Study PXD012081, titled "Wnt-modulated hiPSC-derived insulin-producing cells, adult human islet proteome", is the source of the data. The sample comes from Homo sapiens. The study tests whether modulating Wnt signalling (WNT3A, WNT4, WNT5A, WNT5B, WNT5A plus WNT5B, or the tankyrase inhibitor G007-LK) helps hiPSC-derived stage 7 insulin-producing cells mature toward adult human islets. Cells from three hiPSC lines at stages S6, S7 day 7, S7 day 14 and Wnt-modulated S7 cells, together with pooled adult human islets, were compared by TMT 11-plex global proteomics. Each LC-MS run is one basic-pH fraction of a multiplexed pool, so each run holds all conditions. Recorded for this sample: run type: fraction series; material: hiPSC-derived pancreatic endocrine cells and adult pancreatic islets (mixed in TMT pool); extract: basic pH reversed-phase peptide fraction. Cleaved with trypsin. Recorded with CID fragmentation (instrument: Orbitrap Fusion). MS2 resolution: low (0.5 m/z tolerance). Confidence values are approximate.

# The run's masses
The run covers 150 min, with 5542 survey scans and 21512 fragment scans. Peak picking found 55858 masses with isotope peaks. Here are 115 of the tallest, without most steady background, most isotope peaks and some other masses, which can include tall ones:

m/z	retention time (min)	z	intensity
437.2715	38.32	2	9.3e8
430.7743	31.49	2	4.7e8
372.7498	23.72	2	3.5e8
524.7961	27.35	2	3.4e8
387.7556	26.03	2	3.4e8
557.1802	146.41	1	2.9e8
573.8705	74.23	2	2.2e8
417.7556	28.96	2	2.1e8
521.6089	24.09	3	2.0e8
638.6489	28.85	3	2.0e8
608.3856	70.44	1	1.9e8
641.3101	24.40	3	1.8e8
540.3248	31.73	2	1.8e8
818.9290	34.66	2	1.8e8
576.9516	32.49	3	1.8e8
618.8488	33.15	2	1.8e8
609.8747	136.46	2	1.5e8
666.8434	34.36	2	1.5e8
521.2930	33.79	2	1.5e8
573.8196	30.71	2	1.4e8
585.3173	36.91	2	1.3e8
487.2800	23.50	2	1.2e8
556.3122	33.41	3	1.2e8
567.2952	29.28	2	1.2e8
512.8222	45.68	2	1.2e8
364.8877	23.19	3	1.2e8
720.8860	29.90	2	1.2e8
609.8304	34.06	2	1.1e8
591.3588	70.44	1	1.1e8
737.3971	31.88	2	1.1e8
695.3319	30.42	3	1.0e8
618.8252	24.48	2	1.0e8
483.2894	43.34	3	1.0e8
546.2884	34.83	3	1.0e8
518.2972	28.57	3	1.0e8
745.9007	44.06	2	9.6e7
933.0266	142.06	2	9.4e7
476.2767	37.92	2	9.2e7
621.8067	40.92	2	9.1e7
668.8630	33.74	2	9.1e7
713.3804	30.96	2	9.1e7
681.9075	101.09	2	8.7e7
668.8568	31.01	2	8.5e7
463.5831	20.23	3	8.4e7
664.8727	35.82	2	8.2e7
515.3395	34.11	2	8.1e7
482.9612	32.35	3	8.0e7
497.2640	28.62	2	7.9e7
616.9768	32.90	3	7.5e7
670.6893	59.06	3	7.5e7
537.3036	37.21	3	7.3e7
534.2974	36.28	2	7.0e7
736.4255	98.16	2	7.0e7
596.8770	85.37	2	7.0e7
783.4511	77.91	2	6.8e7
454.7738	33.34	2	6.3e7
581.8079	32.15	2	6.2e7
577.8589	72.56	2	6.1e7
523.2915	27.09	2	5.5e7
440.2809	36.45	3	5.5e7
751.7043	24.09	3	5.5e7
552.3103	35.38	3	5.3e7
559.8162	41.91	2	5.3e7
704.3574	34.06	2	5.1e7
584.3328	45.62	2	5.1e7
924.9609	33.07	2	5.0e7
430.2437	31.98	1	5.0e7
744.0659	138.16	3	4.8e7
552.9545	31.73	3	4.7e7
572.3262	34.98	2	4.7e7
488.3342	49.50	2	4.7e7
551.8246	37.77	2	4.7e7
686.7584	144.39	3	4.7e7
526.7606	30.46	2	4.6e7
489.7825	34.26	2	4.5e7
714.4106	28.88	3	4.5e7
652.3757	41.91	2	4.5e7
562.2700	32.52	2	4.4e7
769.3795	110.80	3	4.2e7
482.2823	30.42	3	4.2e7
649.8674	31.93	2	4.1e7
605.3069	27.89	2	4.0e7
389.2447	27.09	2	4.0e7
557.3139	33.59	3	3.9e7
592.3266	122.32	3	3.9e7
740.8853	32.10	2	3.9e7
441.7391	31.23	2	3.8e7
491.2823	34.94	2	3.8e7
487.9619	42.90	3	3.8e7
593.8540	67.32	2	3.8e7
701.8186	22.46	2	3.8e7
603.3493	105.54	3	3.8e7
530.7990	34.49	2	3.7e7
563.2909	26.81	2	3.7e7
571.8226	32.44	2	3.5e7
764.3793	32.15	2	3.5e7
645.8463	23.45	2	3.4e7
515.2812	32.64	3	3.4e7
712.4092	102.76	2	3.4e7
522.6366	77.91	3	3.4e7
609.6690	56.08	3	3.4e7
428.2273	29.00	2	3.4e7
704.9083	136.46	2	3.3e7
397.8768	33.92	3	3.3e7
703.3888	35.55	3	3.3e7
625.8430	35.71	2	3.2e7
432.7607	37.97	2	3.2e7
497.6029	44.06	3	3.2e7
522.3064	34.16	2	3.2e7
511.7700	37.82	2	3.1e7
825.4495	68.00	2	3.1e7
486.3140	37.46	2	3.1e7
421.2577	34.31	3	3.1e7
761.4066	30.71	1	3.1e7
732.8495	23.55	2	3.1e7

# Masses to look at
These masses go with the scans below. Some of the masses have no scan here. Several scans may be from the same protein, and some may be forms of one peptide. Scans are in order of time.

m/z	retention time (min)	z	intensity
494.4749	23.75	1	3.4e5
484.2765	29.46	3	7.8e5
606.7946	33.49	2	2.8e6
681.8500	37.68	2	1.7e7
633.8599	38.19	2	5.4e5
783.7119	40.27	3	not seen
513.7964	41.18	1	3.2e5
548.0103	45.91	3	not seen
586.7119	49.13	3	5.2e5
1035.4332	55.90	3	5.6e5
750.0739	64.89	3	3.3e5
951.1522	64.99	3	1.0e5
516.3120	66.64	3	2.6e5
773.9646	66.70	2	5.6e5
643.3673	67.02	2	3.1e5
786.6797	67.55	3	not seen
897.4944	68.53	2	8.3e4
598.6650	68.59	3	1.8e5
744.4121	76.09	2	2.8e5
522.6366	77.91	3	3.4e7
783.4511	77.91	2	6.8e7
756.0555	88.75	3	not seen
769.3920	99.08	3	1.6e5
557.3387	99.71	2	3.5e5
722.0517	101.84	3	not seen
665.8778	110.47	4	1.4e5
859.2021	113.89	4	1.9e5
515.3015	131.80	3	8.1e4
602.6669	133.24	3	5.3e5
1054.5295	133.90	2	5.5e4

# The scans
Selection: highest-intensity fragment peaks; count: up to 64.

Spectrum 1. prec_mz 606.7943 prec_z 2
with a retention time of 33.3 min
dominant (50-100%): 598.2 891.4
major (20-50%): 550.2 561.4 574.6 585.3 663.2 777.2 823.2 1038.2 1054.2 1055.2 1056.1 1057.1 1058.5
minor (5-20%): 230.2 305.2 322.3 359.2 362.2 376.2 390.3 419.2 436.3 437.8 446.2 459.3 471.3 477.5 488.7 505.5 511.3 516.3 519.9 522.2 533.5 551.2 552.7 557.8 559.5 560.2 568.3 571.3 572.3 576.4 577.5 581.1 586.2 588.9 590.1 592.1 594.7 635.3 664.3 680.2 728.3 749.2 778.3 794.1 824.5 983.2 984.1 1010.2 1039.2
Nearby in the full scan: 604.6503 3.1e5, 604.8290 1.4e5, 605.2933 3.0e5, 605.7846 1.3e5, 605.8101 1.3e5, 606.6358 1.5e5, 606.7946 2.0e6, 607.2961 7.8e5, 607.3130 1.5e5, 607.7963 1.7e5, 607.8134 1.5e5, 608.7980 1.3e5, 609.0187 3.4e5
Fragment assignments:
322.3	y2 +FR
436.3	y3 +N
823.2	y6 +C[+57.0215]LN
390.3	b1 +[+229.1629]-C[+57.0215]
777.2	b4 +C[+57.0215]LN
891.4	b5 +N
1038.2	b6 +F
419.2	y3-NH3
362.2	a1
522.2	a2
635.3	a3
749.2	a4
550.2	y4 or b2
663.2	y5 or b3
598.2	parent-H2O++
778.3	b4 iso1
1039.2	b6 iso1
Proposed sequence: [+229.1629]-C[+57.0215]C[+57.0215]LNNFR (secure, 99%)

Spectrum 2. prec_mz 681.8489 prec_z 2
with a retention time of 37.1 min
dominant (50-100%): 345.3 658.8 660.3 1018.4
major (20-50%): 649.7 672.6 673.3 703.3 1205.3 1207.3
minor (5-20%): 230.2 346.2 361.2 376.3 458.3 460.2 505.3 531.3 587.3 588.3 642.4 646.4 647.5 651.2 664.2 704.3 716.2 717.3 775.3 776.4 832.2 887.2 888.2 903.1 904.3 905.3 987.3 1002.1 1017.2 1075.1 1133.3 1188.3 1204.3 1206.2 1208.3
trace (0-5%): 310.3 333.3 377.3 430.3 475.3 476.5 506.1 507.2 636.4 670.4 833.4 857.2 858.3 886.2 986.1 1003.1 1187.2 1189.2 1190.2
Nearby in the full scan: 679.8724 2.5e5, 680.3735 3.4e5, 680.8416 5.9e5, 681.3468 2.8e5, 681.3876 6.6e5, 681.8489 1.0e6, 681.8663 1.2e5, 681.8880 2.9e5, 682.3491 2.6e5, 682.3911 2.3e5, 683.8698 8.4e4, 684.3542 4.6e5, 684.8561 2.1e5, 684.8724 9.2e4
Fragment assignments:
345.3	y3 +GIR
531.3	y5 +AD
660.3	y6 +E
775.3	y7 +D
361.2	b1 +[+229.1629]-M
703.3	b4 +VQD
832.2	b5 +E
1018.4	b7 +AD
642.4	y6-H2O
333.3	a1
903.1	y8 or b6
672.6	parent-H2O++
704.3	b4 iso1
776.4	y7 iso1
Proposed sequence: [+229.1629]-MVQDEADGIR (secure, 99%)

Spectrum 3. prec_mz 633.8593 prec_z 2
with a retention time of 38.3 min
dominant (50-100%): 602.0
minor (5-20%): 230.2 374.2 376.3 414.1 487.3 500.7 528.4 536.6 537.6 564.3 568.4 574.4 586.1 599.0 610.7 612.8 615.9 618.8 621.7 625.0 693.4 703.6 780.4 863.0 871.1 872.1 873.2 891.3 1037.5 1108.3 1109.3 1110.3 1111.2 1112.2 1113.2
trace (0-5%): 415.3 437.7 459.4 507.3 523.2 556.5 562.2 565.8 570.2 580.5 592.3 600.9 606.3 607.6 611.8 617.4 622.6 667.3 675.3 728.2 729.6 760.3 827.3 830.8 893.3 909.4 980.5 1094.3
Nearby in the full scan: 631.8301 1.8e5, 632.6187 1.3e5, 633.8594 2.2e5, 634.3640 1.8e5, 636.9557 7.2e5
Fragment assignments:
376.3	y1 +K[+229.1629]
507.3	y2 +M
564.3	y3 +G
693.4	y4 +E
780.4	y5 +S
980.5	y7 +SL
374.2	b2 +[+229.1629]-GS
487.3	b3 +L
574.4	b4 +S
760.3	b6 +EG
459.4	a3
625.0	parent-H2O++
Proposed sequence: [+229.1629]-GSLSEGMK[+229.1629] (secure, 99%)

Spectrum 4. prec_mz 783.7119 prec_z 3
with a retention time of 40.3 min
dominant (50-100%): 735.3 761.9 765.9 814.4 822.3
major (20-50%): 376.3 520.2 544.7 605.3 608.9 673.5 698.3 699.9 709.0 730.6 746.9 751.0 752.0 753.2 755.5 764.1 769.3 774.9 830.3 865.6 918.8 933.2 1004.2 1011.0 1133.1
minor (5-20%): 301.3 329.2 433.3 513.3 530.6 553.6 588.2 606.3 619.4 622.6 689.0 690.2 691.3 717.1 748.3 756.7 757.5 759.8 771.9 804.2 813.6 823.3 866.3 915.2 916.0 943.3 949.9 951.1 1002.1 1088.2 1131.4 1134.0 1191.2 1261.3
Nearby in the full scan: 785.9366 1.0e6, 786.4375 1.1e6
Fragment assignments:
520.2	y5
690.2	y7 +AV
804.2	y8 +N
933.2	y9 +E
1004.2	y10 +A
1133.1	y11 +E
1261.3	y12 +Q
764.1	y14++ +EH
918.8	y17++ +PPD
1011.0	y19++ +PS
329.2	b1 +[+229.1629]-V
513.3	b3 +PS
822.3	b6 +PPD
951.1	b7 +E
544.7	b8++ +H
608.9	b9++ +Q
673.5	b10++ +E
709.0	b11++ +A
830.3	b13++ +EN
865.6	b14++ +A
949.9	b16-H2O++
699.9	y13++ or b11-H2O++
915.2	b15++ or y9-H2O
1088.2	b19++ or b8
691.3	y7 iso1
823.3	b6 iso1
1134.0	y11 iso1
Proposed sequence: [+229.1629]-VPSPPDEHQEAENAVSSGNR (secure, 99%)

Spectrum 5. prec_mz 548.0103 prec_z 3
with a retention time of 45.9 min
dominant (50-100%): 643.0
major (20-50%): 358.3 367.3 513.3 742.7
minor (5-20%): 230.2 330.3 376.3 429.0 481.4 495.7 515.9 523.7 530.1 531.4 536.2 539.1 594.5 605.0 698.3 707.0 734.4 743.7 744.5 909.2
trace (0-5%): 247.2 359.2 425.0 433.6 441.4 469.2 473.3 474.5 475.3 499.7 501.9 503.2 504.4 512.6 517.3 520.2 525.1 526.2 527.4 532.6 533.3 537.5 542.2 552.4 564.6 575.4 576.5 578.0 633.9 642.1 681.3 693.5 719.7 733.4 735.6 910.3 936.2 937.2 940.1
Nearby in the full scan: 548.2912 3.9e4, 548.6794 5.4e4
Fragment assignments:
376.3	y1 +K[+229.1629]
733.4	y2 +K[+229.1629]
367.3	y2++
481.4	y4++ +ID
594.5	y6++ +PE
643.0	y7++ +P
358.3	b1 +[+229.1629]-Q
552.4	b3 +PP
681.3	b4 +E
330.3	a1
Proposed sequence: [+229.1629]-QPPEIDK[+229.1629]K[+229.1629] (secure, 99%)

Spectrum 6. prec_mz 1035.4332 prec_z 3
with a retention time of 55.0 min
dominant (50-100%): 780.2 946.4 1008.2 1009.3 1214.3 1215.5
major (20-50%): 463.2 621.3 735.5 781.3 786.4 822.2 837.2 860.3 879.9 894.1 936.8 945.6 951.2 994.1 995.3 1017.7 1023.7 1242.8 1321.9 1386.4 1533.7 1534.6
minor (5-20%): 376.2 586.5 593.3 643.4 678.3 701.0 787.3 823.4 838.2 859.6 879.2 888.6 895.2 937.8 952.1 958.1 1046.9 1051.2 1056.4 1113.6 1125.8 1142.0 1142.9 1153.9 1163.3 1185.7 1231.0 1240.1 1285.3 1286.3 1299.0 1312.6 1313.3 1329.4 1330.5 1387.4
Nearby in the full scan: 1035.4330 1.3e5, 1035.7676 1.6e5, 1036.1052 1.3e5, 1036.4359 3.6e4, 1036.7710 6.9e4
Fragment assignments:
376.2	y4
463.2	y5 +S
780.2	y8 +PGY
837.2	y9 +G
894.1	y10 +G
951.2	y11 +G
1008.2	y12 +G
1285.3	y15 +GGY
643.4	y15++
701.0	y16++ +D
786.4	y18++ +GN
859.6	y19++ +F
888.6	y20++ +G
946.4	y21++ +N[+0.9840]
1113.6	y24++ +DGY
1142.0	y25++ +G
1185.7	y26++ +S
1242.8	y28++ +GG
621.3	b5
678.3	b6 +G
822.2	b8 +GS
879.2	b9 +G
994.1	b10 +D
1051.2	b11 +G
1329.4	b13 +YN[+0.9840]
1386.4	b14 +G
1533.7	b15 +F
1163.3	b25++
1240.1	b27++ +PG
936.8	y21-H2O++
1046.9	y23-H2O++
1153.9	b25-H2O++
1231.0	b27-H2O++
1214.3	b12 or y27++
781.3	y8 iso1
823.4	b8 iso1
838.2	y9 iso1
895.2	y10 iso1
952.1	y11 iso1
995.3	b10 iso1
1009.3	y12 iso1
1286.3	y15 iso1
1330.5	b13 iso1
1387.4	b14 iso1
1534.6	b15 iso1
Proposed sequence: [+229.1629]-GGGGYGGSGDGYN[+0.9840]GFGNDGGYGGGGPGYSGGSR (favoured, 80%)

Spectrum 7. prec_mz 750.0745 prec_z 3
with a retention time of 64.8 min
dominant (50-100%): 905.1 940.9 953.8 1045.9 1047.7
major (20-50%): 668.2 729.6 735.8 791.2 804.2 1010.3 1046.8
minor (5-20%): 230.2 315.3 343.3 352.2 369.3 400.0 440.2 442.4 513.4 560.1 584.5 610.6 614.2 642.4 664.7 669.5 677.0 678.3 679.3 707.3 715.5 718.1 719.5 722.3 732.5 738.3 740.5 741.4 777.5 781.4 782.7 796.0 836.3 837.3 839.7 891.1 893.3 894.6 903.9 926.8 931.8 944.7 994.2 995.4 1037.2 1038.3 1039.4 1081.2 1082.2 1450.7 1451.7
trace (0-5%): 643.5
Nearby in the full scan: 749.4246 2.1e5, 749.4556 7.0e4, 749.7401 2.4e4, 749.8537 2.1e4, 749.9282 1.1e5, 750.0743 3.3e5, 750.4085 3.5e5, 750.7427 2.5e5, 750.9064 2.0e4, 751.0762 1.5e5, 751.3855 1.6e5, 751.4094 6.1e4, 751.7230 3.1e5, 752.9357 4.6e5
Fragment assignments:
369.3	y3 +PPR
440.2	y4 +A
668.2	y6 +PM
836.3	y8 +PA
893.3	y9 +G
994.2	y10 +T
1081.2	y11 +S
1450.7	y15
804.2	y16++ +R
903.9	y18++ +AE
953.8	y19++ +V
343.3	b1 +[+229.1629]-I
442.4	b2 +V
513.4	b3 +A
642.4	b4 +E
400.0	b5++ +R
584.5	b9++
678.3	b11++ +ST
707.3	b12++ +G
791.2	b14++ +PA
839.7	b15++ +P
905.1	b16++ +M
940.9	b17++ +A
722.3	y7-NH3
781.4	b5-NH3
669.5	b11-H2O++
315.3	a1
643.5	b4 iso1
837.3	y8 iso1
1082.2	y11 iso1
Proposed sequence: [+229.1629]-IVAERPGTNSTGPAPMAPPR (secure, 99%)

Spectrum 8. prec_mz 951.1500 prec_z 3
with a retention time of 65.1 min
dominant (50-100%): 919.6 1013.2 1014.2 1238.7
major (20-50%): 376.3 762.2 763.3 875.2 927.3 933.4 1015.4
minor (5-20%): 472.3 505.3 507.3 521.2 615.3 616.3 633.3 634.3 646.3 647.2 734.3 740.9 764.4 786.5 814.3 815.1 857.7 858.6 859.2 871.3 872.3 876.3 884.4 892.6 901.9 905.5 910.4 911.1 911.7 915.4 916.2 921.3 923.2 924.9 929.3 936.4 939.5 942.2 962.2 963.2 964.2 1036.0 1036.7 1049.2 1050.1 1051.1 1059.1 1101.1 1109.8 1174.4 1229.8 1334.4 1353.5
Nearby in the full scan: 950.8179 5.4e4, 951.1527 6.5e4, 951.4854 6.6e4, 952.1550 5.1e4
Fragment assignments:
376.3	y1 +K[+229.1629]
505.3	y2 +E
633.3	y3 +Q
762.2	y4 +E
875.2	y5 +I
962.2	y6 +S
1049.2	y7 +S
919.6	y15++
646.3	b4
871.3	b6 +PQ
942.2	b7 +A
1013.2	b8 +A
814.3	b14++
857.7	b15++ +S
1109.8	b20++
1334.4	y10-H2O
910.4	y15-H2O++
740.9	b13-H2O++
1036.0	b19-H2O++
634.3	y3 iso1
876.3	y5 iso1
963.2	y6 iso1
1050.1	y7 iso1
Proposed sequence: [+229.1629]-SQNSPQAAPTSSLESSSSIEQEK[+229.1629] isolated at M+1 (uncertain, 45%); else [+229.1629]-SQN[+0.9840]SPQAAPTSSLESSSSIEQEK[+229.1629] (outside chance, 15%); else [+229.1629]-SQNSPQ[+0.9840]AAPTSSLESSSSIEQEK[+229.1629] (outside chance, 10%); else [+229.1629]-SQ[+0.9840]NSPQAAPTSSLESSSSIEQEK[+229.1629] (outside chance, 5%)

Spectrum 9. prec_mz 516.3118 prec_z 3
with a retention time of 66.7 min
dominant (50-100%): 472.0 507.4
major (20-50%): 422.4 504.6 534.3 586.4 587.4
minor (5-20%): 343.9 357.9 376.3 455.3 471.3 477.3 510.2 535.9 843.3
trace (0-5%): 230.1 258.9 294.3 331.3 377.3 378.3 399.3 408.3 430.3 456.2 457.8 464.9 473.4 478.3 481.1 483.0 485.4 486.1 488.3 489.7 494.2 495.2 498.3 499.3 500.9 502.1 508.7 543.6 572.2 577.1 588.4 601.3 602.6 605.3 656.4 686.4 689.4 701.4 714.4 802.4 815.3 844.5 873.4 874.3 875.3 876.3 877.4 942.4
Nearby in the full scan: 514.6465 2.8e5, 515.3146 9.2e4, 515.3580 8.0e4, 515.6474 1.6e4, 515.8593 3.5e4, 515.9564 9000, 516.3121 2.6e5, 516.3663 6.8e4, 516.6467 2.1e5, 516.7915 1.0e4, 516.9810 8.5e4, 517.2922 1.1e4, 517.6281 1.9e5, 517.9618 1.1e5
Fragment assignments:
376.3	y1 +K[+229.1629]
477.3	y2 +T
534.3	y3 +G
605.3	y4 +A
601.3	b4
714.4	b5 +L
422.4	b6++ +E
472.0	b7++ +V
507.4	b8++ +A
535.9	b9++ +G
586.4	b10++ +T
343.9	y5-H2O++
498.3	b8-H2O++
510.2	parent-H2O+++
377.3	y1 iso1
478.3	y2 iso1
Proposed sequence: [+229.1629]-SGQVLEVAGTK[+229.1629] (secure, 99%)

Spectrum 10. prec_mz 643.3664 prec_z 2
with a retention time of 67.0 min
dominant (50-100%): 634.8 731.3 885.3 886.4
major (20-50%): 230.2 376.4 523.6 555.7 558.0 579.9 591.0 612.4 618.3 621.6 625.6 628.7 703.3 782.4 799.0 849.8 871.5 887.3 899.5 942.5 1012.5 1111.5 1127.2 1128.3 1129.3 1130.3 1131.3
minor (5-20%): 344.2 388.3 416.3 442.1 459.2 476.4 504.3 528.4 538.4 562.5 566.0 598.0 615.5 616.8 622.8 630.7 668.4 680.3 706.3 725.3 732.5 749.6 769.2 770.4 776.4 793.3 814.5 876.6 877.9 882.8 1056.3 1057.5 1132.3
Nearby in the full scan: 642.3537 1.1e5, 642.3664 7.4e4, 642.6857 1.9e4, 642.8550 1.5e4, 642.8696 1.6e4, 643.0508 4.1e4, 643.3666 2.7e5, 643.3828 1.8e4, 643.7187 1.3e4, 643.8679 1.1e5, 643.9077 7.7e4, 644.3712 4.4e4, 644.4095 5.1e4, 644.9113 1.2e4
Fragment assignments:
668.4	y6
725.3	y7 +G
782.4	y8 +G
942.5	y9 +C[+57.0215]
344.2	b1 +[+229.1629]-N
504.3	b2 +C[+57.0215]
618.3	b4 +GG
731.3	b5 +I
899.5	b7 +PA
1012.5	b8 +L
1111.5	b9 +V
703.3	a5
732.5	b5 iso1
Proposed sequence: [+229.1629]-NC[+57.0215]GGIPALVR (secure, 99%)

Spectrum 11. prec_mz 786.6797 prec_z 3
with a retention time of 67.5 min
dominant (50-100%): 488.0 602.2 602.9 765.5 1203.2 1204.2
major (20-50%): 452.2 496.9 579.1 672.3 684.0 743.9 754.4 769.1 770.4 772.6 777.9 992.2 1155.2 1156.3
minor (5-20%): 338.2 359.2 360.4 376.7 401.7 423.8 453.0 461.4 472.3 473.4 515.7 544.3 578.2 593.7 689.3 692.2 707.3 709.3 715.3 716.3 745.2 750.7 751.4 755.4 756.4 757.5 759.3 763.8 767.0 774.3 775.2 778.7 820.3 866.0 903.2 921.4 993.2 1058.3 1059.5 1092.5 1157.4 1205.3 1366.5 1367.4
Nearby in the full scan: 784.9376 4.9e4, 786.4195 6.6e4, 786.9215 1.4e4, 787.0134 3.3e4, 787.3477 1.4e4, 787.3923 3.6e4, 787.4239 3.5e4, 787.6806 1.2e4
Fragment assignments:
743.9	y5
1203.2	y9
602.2	y9++
1366.5	y10 +Y
684.0	y10++
820.3	b5
921.4	b6 +T
992.2	b7 +A
1155.2	b8 +Y
1092.5	b16++
903.2	b6-H2O
578.2	b8++ or a3
707.3	b4 or b10++
993.2	b7 iso1
1156.3	b8 iso1
1204.2	y9 iso1
1367.4	y10 iso1
Proposed sequence: [+229.1629]-ESC[+57.0215]TITAYPC[+57.0215]DSYQDYR (secure, 99%)

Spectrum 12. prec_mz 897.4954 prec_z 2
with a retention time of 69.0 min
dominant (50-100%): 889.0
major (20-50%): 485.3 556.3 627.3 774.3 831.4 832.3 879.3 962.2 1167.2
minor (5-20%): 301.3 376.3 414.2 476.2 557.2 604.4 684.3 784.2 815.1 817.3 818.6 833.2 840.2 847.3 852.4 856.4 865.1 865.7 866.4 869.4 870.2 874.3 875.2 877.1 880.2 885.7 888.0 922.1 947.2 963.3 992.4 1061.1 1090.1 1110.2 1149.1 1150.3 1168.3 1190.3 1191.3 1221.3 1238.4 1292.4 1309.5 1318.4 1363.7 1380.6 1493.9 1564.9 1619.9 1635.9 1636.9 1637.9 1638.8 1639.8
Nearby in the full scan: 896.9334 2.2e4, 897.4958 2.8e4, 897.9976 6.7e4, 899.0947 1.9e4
Fragment assignments:
604.4	y3 +K[+229.1629]NN
947.2	y6 +DVE
1167.2	y8 +GY
1238.4	y9 +A
1309.5	y10 +A
1380.6	y11 +A
301.3	b1 +[+229.1629]-A
414.2	b2 +L
485.3	b3 +A
556.3	b4 +A
627.3	b5 +A
684.3	b6 +G
847.3	b7 +Y
962.2	b8 +D
1190.3	b10 +VE
774.3	b11++ +K[+229.1629]
831.4	b12++ +N
1292.4	y10-NH3
1363.7	y11-NH3
557.2	b4 iso1
963.3	b8 iso1
1168.3	y8 iso1
1191.3	b10 iso1
Proposed sequence: [+229.1629]-ALAAAGYDVEK[+229.1629]NN (secure, 99%)

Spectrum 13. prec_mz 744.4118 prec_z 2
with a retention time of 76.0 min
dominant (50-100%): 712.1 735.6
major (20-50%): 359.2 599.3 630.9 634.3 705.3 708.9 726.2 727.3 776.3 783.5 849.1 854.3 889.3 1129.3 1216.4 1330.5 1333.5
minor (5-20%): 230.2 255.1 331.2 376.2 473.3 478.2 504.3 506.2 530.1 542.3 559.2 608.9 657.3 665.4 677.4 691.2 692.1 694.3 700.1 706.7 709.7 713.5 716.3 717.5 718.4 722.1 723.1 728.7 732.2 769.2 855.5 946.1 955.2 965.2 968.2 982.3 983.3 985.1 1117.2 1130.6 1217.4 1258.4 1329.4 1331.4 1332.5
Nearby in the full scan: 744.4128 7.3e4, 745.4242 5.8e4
Fragment assignments:
542.3	y5
599.3	y6 +G
712.1	y7 +L
783.5	y8 +A
854.3	y9 +A
982.3	y10 +Q
1129.3	y11 +F
359.2	b1 +[+229.1629]-E
506.2	b2 +F
634.3	b3 +Q
705.3	b4 +A
776.3	b5 +A
889.3	b6 +L
1117.2	b9 +GGN
1216.4	b10 +V
331.2	a1
478.2	a2
677.4	a4
735.6	parent-H2O++
855.5	y9 iso1
983.3	y10 iso1
1217.4	b10 iso1
Proposed sequence: [+229.1629]-EFQAALGGNVPR (secure, 99%)

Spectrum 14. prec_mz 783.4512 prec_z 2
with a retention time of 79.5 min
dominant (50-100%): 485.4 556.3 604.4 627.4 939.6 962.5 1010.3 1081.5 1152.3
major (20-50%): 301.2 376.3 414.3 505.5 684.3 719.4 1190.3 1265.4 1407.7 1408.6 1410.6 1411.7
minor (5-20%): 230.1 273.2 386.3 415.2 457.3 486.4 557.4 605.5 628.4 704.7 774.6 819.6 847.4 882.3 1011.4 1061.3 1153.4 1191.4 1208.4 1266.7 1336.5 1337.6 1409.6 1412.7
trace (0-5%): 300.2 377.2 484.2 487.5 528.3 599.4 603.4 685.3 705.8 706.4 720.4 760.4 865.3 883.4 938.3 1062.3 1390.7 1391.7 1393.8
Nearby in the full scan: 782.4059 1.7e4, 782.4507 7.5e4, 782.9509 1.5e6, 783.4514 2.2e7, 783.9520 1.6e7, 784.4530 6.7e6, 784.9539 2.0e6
Relative to scan 12, the neutral mass is about 228.09 Da lighter. Recurring here: scan 12's b1, b2, b3, b4, b5, b6, b7 and b8. Moved by the same mass: that scan's y3 to 376.3 (y1 here), y6 to 719.4 (y4 here), y9 to 1010.3 (y7 here), y10 to 1081.5 (y8 here), y11 to 1152.3 (y9 here).
Fragment assignments:
376.3	y1 +K[+229.1629]
505.5	y2 +E
604.4	y3 +V
719.4	y4 +D
882.3	y5 +Y
939.6	y6 +G
1010.3	y7 +A
1081.5	y8 +A
1152.3	y9 +A
1265.4	y10 +L
301.2	b1 +[+229.1629]-A
414.3	b2 +L
485.4	b3 +A
556.3	b4 +A
627.4	b5 +A
684.3	b6 +G
847.4	b7 +Y
962.5	b8 +D
865.3	y5-NH3
273.2	a1
386.3	a2
457.3	a3
528.3	a4
599.4	a5
774.6	parent-H2O++
377.2	y1 iso1
415.2	b2 iso1
486.4	b3 iso1
557.4	b4 iso1
605.5	y3 iso1
628.4	b5 iso1
685.3	b6 iso1
720.4	y4 iso1
883.4	y5 iso1
1011.4	y7 iso1
1153.4	y9 iso1
Proposed sequence: [+229.1629]-ALAAAGYDVEK[+229.1629] (secure, 99%)

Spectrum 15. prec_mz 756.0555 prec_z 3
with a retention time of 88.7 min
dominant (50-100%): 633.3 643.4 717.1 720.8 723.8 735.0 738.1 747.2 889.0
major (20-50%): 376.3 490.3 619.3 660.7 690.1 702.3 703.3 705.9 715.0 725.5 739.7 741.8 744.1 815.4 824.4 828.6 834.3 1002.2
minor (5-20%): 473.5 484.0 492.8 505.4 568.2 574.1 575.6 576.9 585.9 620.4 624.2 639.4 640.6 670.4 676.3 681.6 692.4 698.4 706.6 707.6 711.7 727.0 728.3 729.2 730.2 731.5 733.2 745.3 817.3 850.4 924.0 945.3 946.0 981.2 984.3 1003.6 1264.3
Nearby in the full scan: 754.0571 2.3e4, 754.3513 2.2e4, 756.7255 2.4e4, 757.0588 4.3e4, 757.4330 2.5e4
Fragment assignments:
376.3	y1 +K[+229.1629]
490.3	y2 +N
619.3	y3 +E
747.2	y4 +Q
834.3	y5 +S
633.3	y9++
676.3	y10++ +S
850.4	y13++ +FLS
568.2	b4
1002.2	b8
585.9	b10++ +PA
643.4	b11++ +D
717.1	b12++ +F
824.4	b14++ +SQ
889.0	b15++ +E
946.0	b16++ +N
817.3	y5-NH3
492.8	b8-H2O++
576.9	b10-H2O++
815.4	b14-H2O++
620.4	y3 iso1
Proposed sequence: [+229.1629]-HSGGFLSSPADFSQENK[+229.1629] (secure, 99%)

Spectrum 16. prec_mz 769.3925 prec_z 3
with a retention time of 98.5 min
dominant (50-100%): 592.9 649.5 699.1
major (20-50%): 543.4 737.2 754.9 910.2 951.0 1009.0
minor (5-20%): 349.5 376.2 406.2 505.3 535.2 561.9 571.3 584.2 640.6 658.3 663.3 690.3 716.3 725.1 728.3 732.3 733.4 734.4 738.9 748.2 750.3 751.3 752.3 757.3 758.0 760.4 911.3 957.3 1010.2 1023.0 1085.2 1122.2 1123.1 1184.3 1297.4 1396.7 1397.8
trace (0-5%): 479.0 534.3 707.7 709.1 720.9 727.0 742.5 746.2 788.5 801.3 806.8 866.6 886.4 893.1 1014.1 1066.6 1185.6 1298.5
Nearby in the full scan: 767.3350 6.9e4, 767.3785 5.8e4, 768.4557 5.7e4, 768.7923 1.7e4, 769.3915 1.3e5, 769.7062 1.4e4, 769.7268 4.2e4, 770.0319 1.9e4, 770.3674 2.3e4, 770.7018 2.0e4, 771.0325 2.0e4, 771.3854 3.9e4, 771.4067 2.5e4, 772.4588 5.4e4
Fragment assignments:
406.2	y4
535.2	y5 +E
663.3	y6 +Q
750.3	y7 +S
910.2	y8 +C[+57.0215]
505.3	y9++ +V
561.9	y10++ +L
571.3	b3 +[+229.1629]-DIL
658.3	b4 +S
592.9	b9++
649.5	b10++ +L
1396.7	b11 +V
699.1	b11++
886.4	b14++ +C[+57.0215]SQ
951.0	b15++ +E
1023.0	b17++ +GS
1066.6	b18++ +S
732.3	y7-H2O
1014.1	b17-H2O++
543.4	a3 or b8++
911.3	y8 iso1
1397.8	b11 iso1
Proposed sequence: [+229.1629]-DILSNGQQVLVC[+57.0215]SQEGSSR (secure, 99%)

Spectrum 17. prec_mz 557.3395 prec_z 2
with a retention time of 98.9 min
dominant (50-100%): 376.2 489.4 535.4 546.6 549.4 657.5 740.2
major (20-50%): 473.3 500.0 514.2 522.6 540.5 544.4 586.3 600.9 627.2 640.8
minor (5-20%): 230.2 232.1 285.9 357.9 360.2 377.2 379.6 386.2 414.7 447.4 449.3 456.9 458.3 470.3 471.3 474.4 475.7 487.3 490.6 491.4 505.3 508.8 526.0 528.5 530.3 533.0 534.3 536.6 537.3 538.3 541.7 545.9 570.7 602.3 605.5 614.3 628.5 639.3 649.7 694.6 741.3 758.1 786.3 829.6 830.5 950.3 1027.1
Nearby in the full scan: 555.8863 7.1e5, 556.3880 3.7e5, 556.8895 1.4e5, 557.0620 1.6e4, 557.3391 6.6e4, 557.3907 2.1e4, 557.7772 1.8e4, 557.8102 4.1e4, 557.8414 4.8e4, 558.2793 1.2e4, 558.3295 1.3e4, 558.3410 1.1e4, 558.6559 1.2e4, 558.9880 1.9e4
Fragment assignments:
232.1	y2 +GR
285.9	y6++
627.2	y7 +G
386.2	b1 +[+229.1629]-R
487.3	b2 +T
544.4	b3 +G
657.5	b4 +L
470.3	b2-NH3
Proposed sequence: [+229.1629]-RTGLGAPGR (uncertain, 55%)

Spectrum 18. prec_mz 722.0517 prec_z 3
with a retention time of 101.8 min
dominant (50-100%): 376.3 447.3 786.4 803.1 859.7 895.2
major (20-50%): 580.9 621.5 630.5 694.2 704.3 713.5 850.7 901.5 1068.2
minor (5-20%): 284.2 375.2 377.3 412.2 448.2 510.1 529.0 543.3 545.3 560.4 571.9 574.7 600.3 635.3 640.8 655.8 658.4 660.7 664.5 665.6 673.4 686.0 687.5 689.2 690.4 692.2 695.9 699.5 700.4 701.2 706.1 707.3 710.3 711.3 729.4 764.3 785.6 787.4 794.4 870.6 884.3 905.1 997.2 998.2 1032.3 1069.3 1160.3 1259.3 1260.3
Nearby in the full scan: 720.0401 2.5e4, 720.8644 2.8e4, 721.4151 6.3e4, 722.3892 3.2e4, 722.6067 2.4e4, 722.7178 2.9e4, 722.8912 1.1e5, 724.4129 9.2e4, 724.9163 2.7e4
Fragment assignments:
376.3	y1 +K[+229.1629]
447.3	y2 +A
560.4	y3 +L
689.2	y4 +E
510.1	y7++ +LSE
600.3	b3 +[+229.1629]-QLE
729.4	b4 +E
630.5	b9++
803.1	b12++ +SEE
859.7	b13++ +L
895.2	b14++ +A
543.3	y3-NH3
621.5	b9-H2O++
850.7	b13-H2O++
377.3	y1 iso1
448.2	y2 iso1
Proposed sequence: [+229.1629]-QLEESQDSLSEELAK[+229.1629] (secure, 99%)

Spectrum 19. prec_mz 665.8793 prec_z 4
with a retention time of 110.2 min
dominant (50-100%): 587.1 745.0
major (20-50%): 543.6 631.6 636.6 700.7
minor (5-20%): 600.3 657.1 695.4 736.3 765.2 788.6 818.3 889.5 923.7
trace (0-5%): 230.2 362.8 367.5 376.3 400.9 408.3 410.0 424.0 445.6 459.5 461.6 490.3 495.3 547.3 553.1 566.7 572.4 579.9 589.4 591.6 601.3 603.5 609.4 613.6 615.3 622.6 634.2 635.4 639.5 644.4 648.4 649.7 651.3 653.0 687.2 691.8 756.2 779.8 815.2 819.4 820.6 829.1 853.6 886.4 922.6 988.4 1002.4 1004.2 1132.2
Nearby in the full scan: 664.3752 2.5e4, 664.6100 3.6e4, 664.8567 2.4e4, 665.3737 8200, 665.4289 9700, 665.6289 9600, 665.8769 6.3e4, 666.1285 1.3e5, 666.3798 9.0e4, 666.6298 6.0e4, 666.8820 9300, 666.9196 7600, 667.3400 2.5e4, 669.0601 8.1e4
Fragment assignments:
543.6	y6++
587.1	y7++ +S
636.6	y8++ +V
700.7	y9++ +Q
765.2	y10++ +E
829.1	y11++ +Q
600.3	b3 +[+229.1629]-ELQ
687.2	b4 +S
818.3	b5 +M
889.5	b6 +A
631.6	b9++ +DQE
745.0	b11++ +QV
788.6	b12++ +S
601.3	b3 iso1
819.4	b5 iso1
Proposed sequence: [+229.1629]-ELQSMADQEQVSPAAIK[+229.1629]K[+229.1629] (secure, 99%)

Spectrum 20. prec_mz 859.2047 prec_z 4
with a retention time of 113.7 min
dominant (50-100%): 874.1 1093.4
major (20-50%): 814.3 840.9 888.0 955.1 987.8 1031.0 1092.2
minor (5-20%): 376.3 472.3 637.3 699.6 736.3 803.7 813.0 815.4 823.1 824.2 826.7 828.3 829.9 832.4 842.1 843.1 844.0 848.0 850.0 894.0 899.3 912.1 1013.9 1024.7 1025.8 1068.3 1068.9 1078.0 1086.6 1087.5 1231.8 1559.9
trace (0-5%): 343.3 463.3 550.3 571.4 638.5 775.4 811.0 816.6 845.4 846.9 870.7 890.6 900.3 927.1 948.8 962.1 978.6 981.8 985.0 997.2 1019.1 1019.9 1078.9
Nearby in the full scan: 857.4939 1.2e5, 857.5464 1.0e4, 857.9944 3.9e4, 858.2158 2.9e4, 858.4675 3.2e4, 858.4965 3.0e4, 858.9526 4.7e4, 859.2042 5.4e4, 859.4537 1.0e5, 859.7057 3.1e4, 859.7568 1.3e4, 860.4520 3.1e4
Fragment assignments: none made
Proposed sequence: not identified

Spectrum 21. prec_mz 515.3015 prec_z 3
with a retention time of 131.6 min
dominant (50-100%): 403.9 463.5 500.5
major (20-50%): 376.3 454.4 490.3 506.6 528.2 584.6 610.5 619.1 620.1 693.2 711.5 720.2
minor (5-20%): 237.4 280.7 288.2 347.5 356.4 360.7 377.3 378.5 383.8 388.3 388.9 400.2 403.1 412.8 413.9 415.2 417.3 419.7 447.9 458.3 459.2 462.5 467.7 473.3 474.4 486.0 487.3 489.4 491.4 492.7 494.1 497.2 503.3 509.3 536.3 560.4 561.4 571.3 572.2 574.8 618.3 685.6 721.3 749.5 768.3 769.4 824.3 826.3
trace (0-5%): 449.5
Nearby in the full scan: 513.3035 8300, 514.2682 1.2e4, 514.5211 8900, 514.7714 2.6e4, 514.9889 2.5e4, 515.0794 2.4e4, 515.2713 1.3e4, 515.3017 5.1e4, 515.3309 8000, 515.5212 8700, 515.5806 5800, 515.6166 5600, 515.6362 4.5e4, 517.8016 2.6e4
Fragment assignments:
288.2	y2 +IR
403.1	y3 +D
490.3	y4 +S
619.1	y5 +E
720.2	y6 +T
360.7	y6++
417.3	y7++ +I
467.7	y8++ +T
400.2	b2 +[+229.1629]-GL
497.2	b3 +P
610.5	b4 +I
711.5	b5 +T
412.8	b6++ +I
463.5	b7++ +T
528.2	b8++ +E
571.3	b9++ +S
685.6	b11++ +DI
403.9	b6-H2O++
620.1	b10-H2O++
491.4	y4 iso1
721.3	y6 iso1
Proposed sequence: [+229.1629]-GLPITITESDIR (secure, 99%)

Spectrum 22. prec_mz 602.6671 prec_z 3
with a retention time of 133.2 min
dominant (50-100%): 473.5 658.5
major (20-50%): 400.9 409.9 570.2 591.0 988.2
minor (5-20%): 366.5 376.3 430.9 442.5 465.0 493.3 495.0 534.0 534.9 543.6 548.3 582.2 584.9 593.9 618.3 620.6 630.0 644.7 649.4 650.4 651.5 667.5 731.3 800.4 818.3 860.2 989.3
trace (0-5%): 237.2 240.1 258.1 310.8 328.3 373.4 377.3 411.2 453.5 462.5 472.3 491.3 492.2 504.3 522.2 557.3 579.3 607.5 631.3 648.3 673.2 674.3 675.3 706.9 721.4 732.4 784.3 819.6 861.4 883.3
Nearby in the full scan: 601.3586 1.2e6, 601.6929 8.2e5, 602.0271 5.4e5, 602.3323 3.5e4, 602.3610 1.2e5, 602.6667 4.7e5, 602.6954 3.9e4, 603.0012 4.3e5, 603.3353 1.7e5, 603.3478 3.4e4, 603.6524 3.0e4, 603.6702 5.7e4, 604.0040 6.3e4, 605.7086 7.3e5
Fragment assignments:
376.3	y1 +K[+229.1629]
721.4	y4 +TFP
818.3	y5 +P
409.9	y5++
618.3	b3 +[+229.1629]-DIC[+57.0215]
860.2	b5 +IE
430.9	b5++
988.2	b6 +Q
543.6	b7++ +P
667.5	b9++ +TF
400.9	y5-H2O++
584.9	b8-H2O++
658.5	b9-H2O++
473.5	y6++ or y2
731.3	b4 or y10++
377.3	y1 iso1
861.4	b5 iso1
989.3	b6 iso1
Proposed sequence: [+229.1629]-DIC[+57.0215]IEQPTFPK[+229.1629] (secure, 99%)

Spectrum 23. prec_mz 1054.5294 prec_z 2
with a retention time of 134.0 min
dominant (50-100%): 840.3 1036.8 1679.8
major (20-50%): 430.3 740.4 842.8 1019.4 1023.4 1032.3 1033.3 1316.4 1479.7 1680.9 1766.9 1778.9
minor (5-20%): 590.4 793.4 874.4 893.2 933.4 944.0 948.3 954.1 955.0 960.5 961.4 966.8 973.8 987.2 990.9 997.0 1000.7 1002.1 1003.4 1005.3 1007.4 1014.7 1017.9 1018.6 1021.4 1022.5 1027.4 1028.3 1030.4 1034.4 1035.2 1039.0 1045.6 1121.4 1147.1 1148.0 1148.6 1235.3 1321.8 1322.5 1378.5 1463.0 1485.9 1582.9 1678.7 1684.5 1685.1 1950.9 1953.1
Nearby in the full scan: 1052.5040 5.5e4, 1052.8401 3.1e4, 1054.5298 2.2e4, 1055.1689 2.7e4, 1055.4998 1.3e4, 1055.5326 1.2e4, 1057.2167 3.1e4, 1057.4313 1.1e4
Fragment assignments:
793.4	y7
1321.8	y12
1678.7	y15 +PPY
840.3	y15++
430.3	b2 +[+229.1629]-LS
874.4	b6
961.4	b7 +S
1463.0	b11
933.4	a7
1045.6	parent-H2O++
Proposed sequence: [+229.1629]-LSPPYSSPQEFAQ[+0.9840]DVGR (uncertain, 40%)

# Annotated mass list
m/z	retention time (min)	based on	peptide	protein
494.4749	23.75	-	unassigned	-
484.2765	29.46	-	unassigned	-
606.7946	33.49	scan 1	[+229.1629]-C[+57.0215]C[+57.0215]LNNFR	RBM5
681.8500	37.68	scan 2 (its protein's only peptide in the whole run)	[+229.1629]-MVQDEADGIR	SNX33 (rests on one peptide)
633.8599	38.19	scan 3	[+229.1629]-GSLSEGMK[+229.1629]	PRP4K
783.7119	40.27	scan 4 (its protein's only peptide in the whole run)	[+229.1629]-VPSPPDEHQEAENAVSSGNR	NUSAP1 (rests on one peptide)
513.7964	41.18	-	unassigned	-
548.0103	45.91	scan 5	[+229.1629]-QPPEIDK[+229.1629]K[+229.1629]	MTDH
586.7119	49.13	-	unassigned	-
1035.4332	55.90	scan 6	[+229.1629]-GGGGYGGSGDGYN[+0.9840]GFGNDGGYGGGGPGYSGGSR (uncertain)	HNRNPA1, if the peptide is right
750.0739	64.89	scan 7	[+229.1629]-IVAERPGTNSTGPAPMAPPR	TRIM28
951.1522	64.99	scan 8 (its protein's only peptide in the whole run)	[+229.1629]-SQNSPQAAPTSSLESSSSIEQEK[+229.1629] isolated at M+1 (only a guess)	SBF2, if the peptide is right (rests on one peptide)
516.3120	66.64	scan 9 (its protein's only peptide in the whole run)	[+229.1629]-SGQVLEVAGTK[+229.1629]	ATP6V1B1 (rests on one peptide)
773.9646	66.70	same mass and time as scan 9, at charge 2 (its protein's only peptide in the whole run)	[+229.1629]-SGQVLEVAGTK[+229.1629]	ATP6V1B1 (rests on one peptide)
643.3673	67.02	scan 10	[+229.1629]-NC[+57.0215]GGIPALVR	CTNND2
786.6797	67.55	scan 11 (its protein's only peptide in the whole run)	[+229.1629]-ESC[+57.0215]TITAYPC[+57.0215]DSYQDYR	LIPH (rests on one peptide)
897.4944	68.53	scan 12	[+229.1629]-ALAAAGYDVEK[+229.1629]NN	H1-4 (or a close relative)
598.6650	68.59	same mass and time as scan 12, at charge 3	[+229.1629]-ALAAAGYDVEK[+229.1629]NN	H1-4 (or a close relative)
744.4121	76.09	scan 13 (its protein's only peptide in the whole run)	[+229.1629]-EFQAALGGNVPR	EXTL3 (rests on one peptide)
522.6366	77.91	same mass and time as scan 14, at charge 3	[+229.1629]-ALAAAGYDVEK[+229.1629]	H1-4 (or a close relative)
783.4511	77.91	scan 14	[+229.1629]-ALAAAGYDVEK[+229.1629]	H1-4 (or a close relative)
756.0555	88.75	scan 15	[+229.1629]-HSGGFLSSPADFSQENK[+229.1629]	KDM3B
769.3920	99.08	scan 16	[+229.1629]-DILSNGQQVLVC[+57.0215]SQEGSSR	NAXD
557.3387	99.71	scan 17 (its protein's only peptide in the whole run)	[+229.1629]-RTGLGAPGR (uncertain)	FNIP1, if the peptide is right (rests on one peptide)
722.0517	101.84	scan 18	[+229.1629]-QLEESQDSLSEELAK[+229.1629]	KIF5C
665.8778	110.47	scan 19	[+229.1629]-ELQSMADQEQVSPAAIK[+229.1629]K[+229.1629]	PYCR1
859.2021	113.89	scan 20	unassigned	-
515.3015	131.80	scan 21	[+229.1629]-GLPITITESDIR	RBM5
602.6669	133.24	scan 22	[+229.1629]-DIC[+57.0215]IEQPTFPK[+229.1629]	NIPBL
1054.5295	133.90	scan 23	[+229.1629]-LSPPYSSPQEFAQ[+0.9840]DVGR (only a guess)	TRIM28, if the peptide is right

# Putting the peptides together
- Scans 1 and 21: 2 peptides of RNA-binding protein 5 (RBM5, P52756). These scans cover residues 104-115 and 190-196 of its 815 residues.
- Scans 12 and 14: 2 peptides of Histone H1.4 (H1-4, P10412). These scans cover residues 65-77 of its 219 residues. Each could also come from a close relative.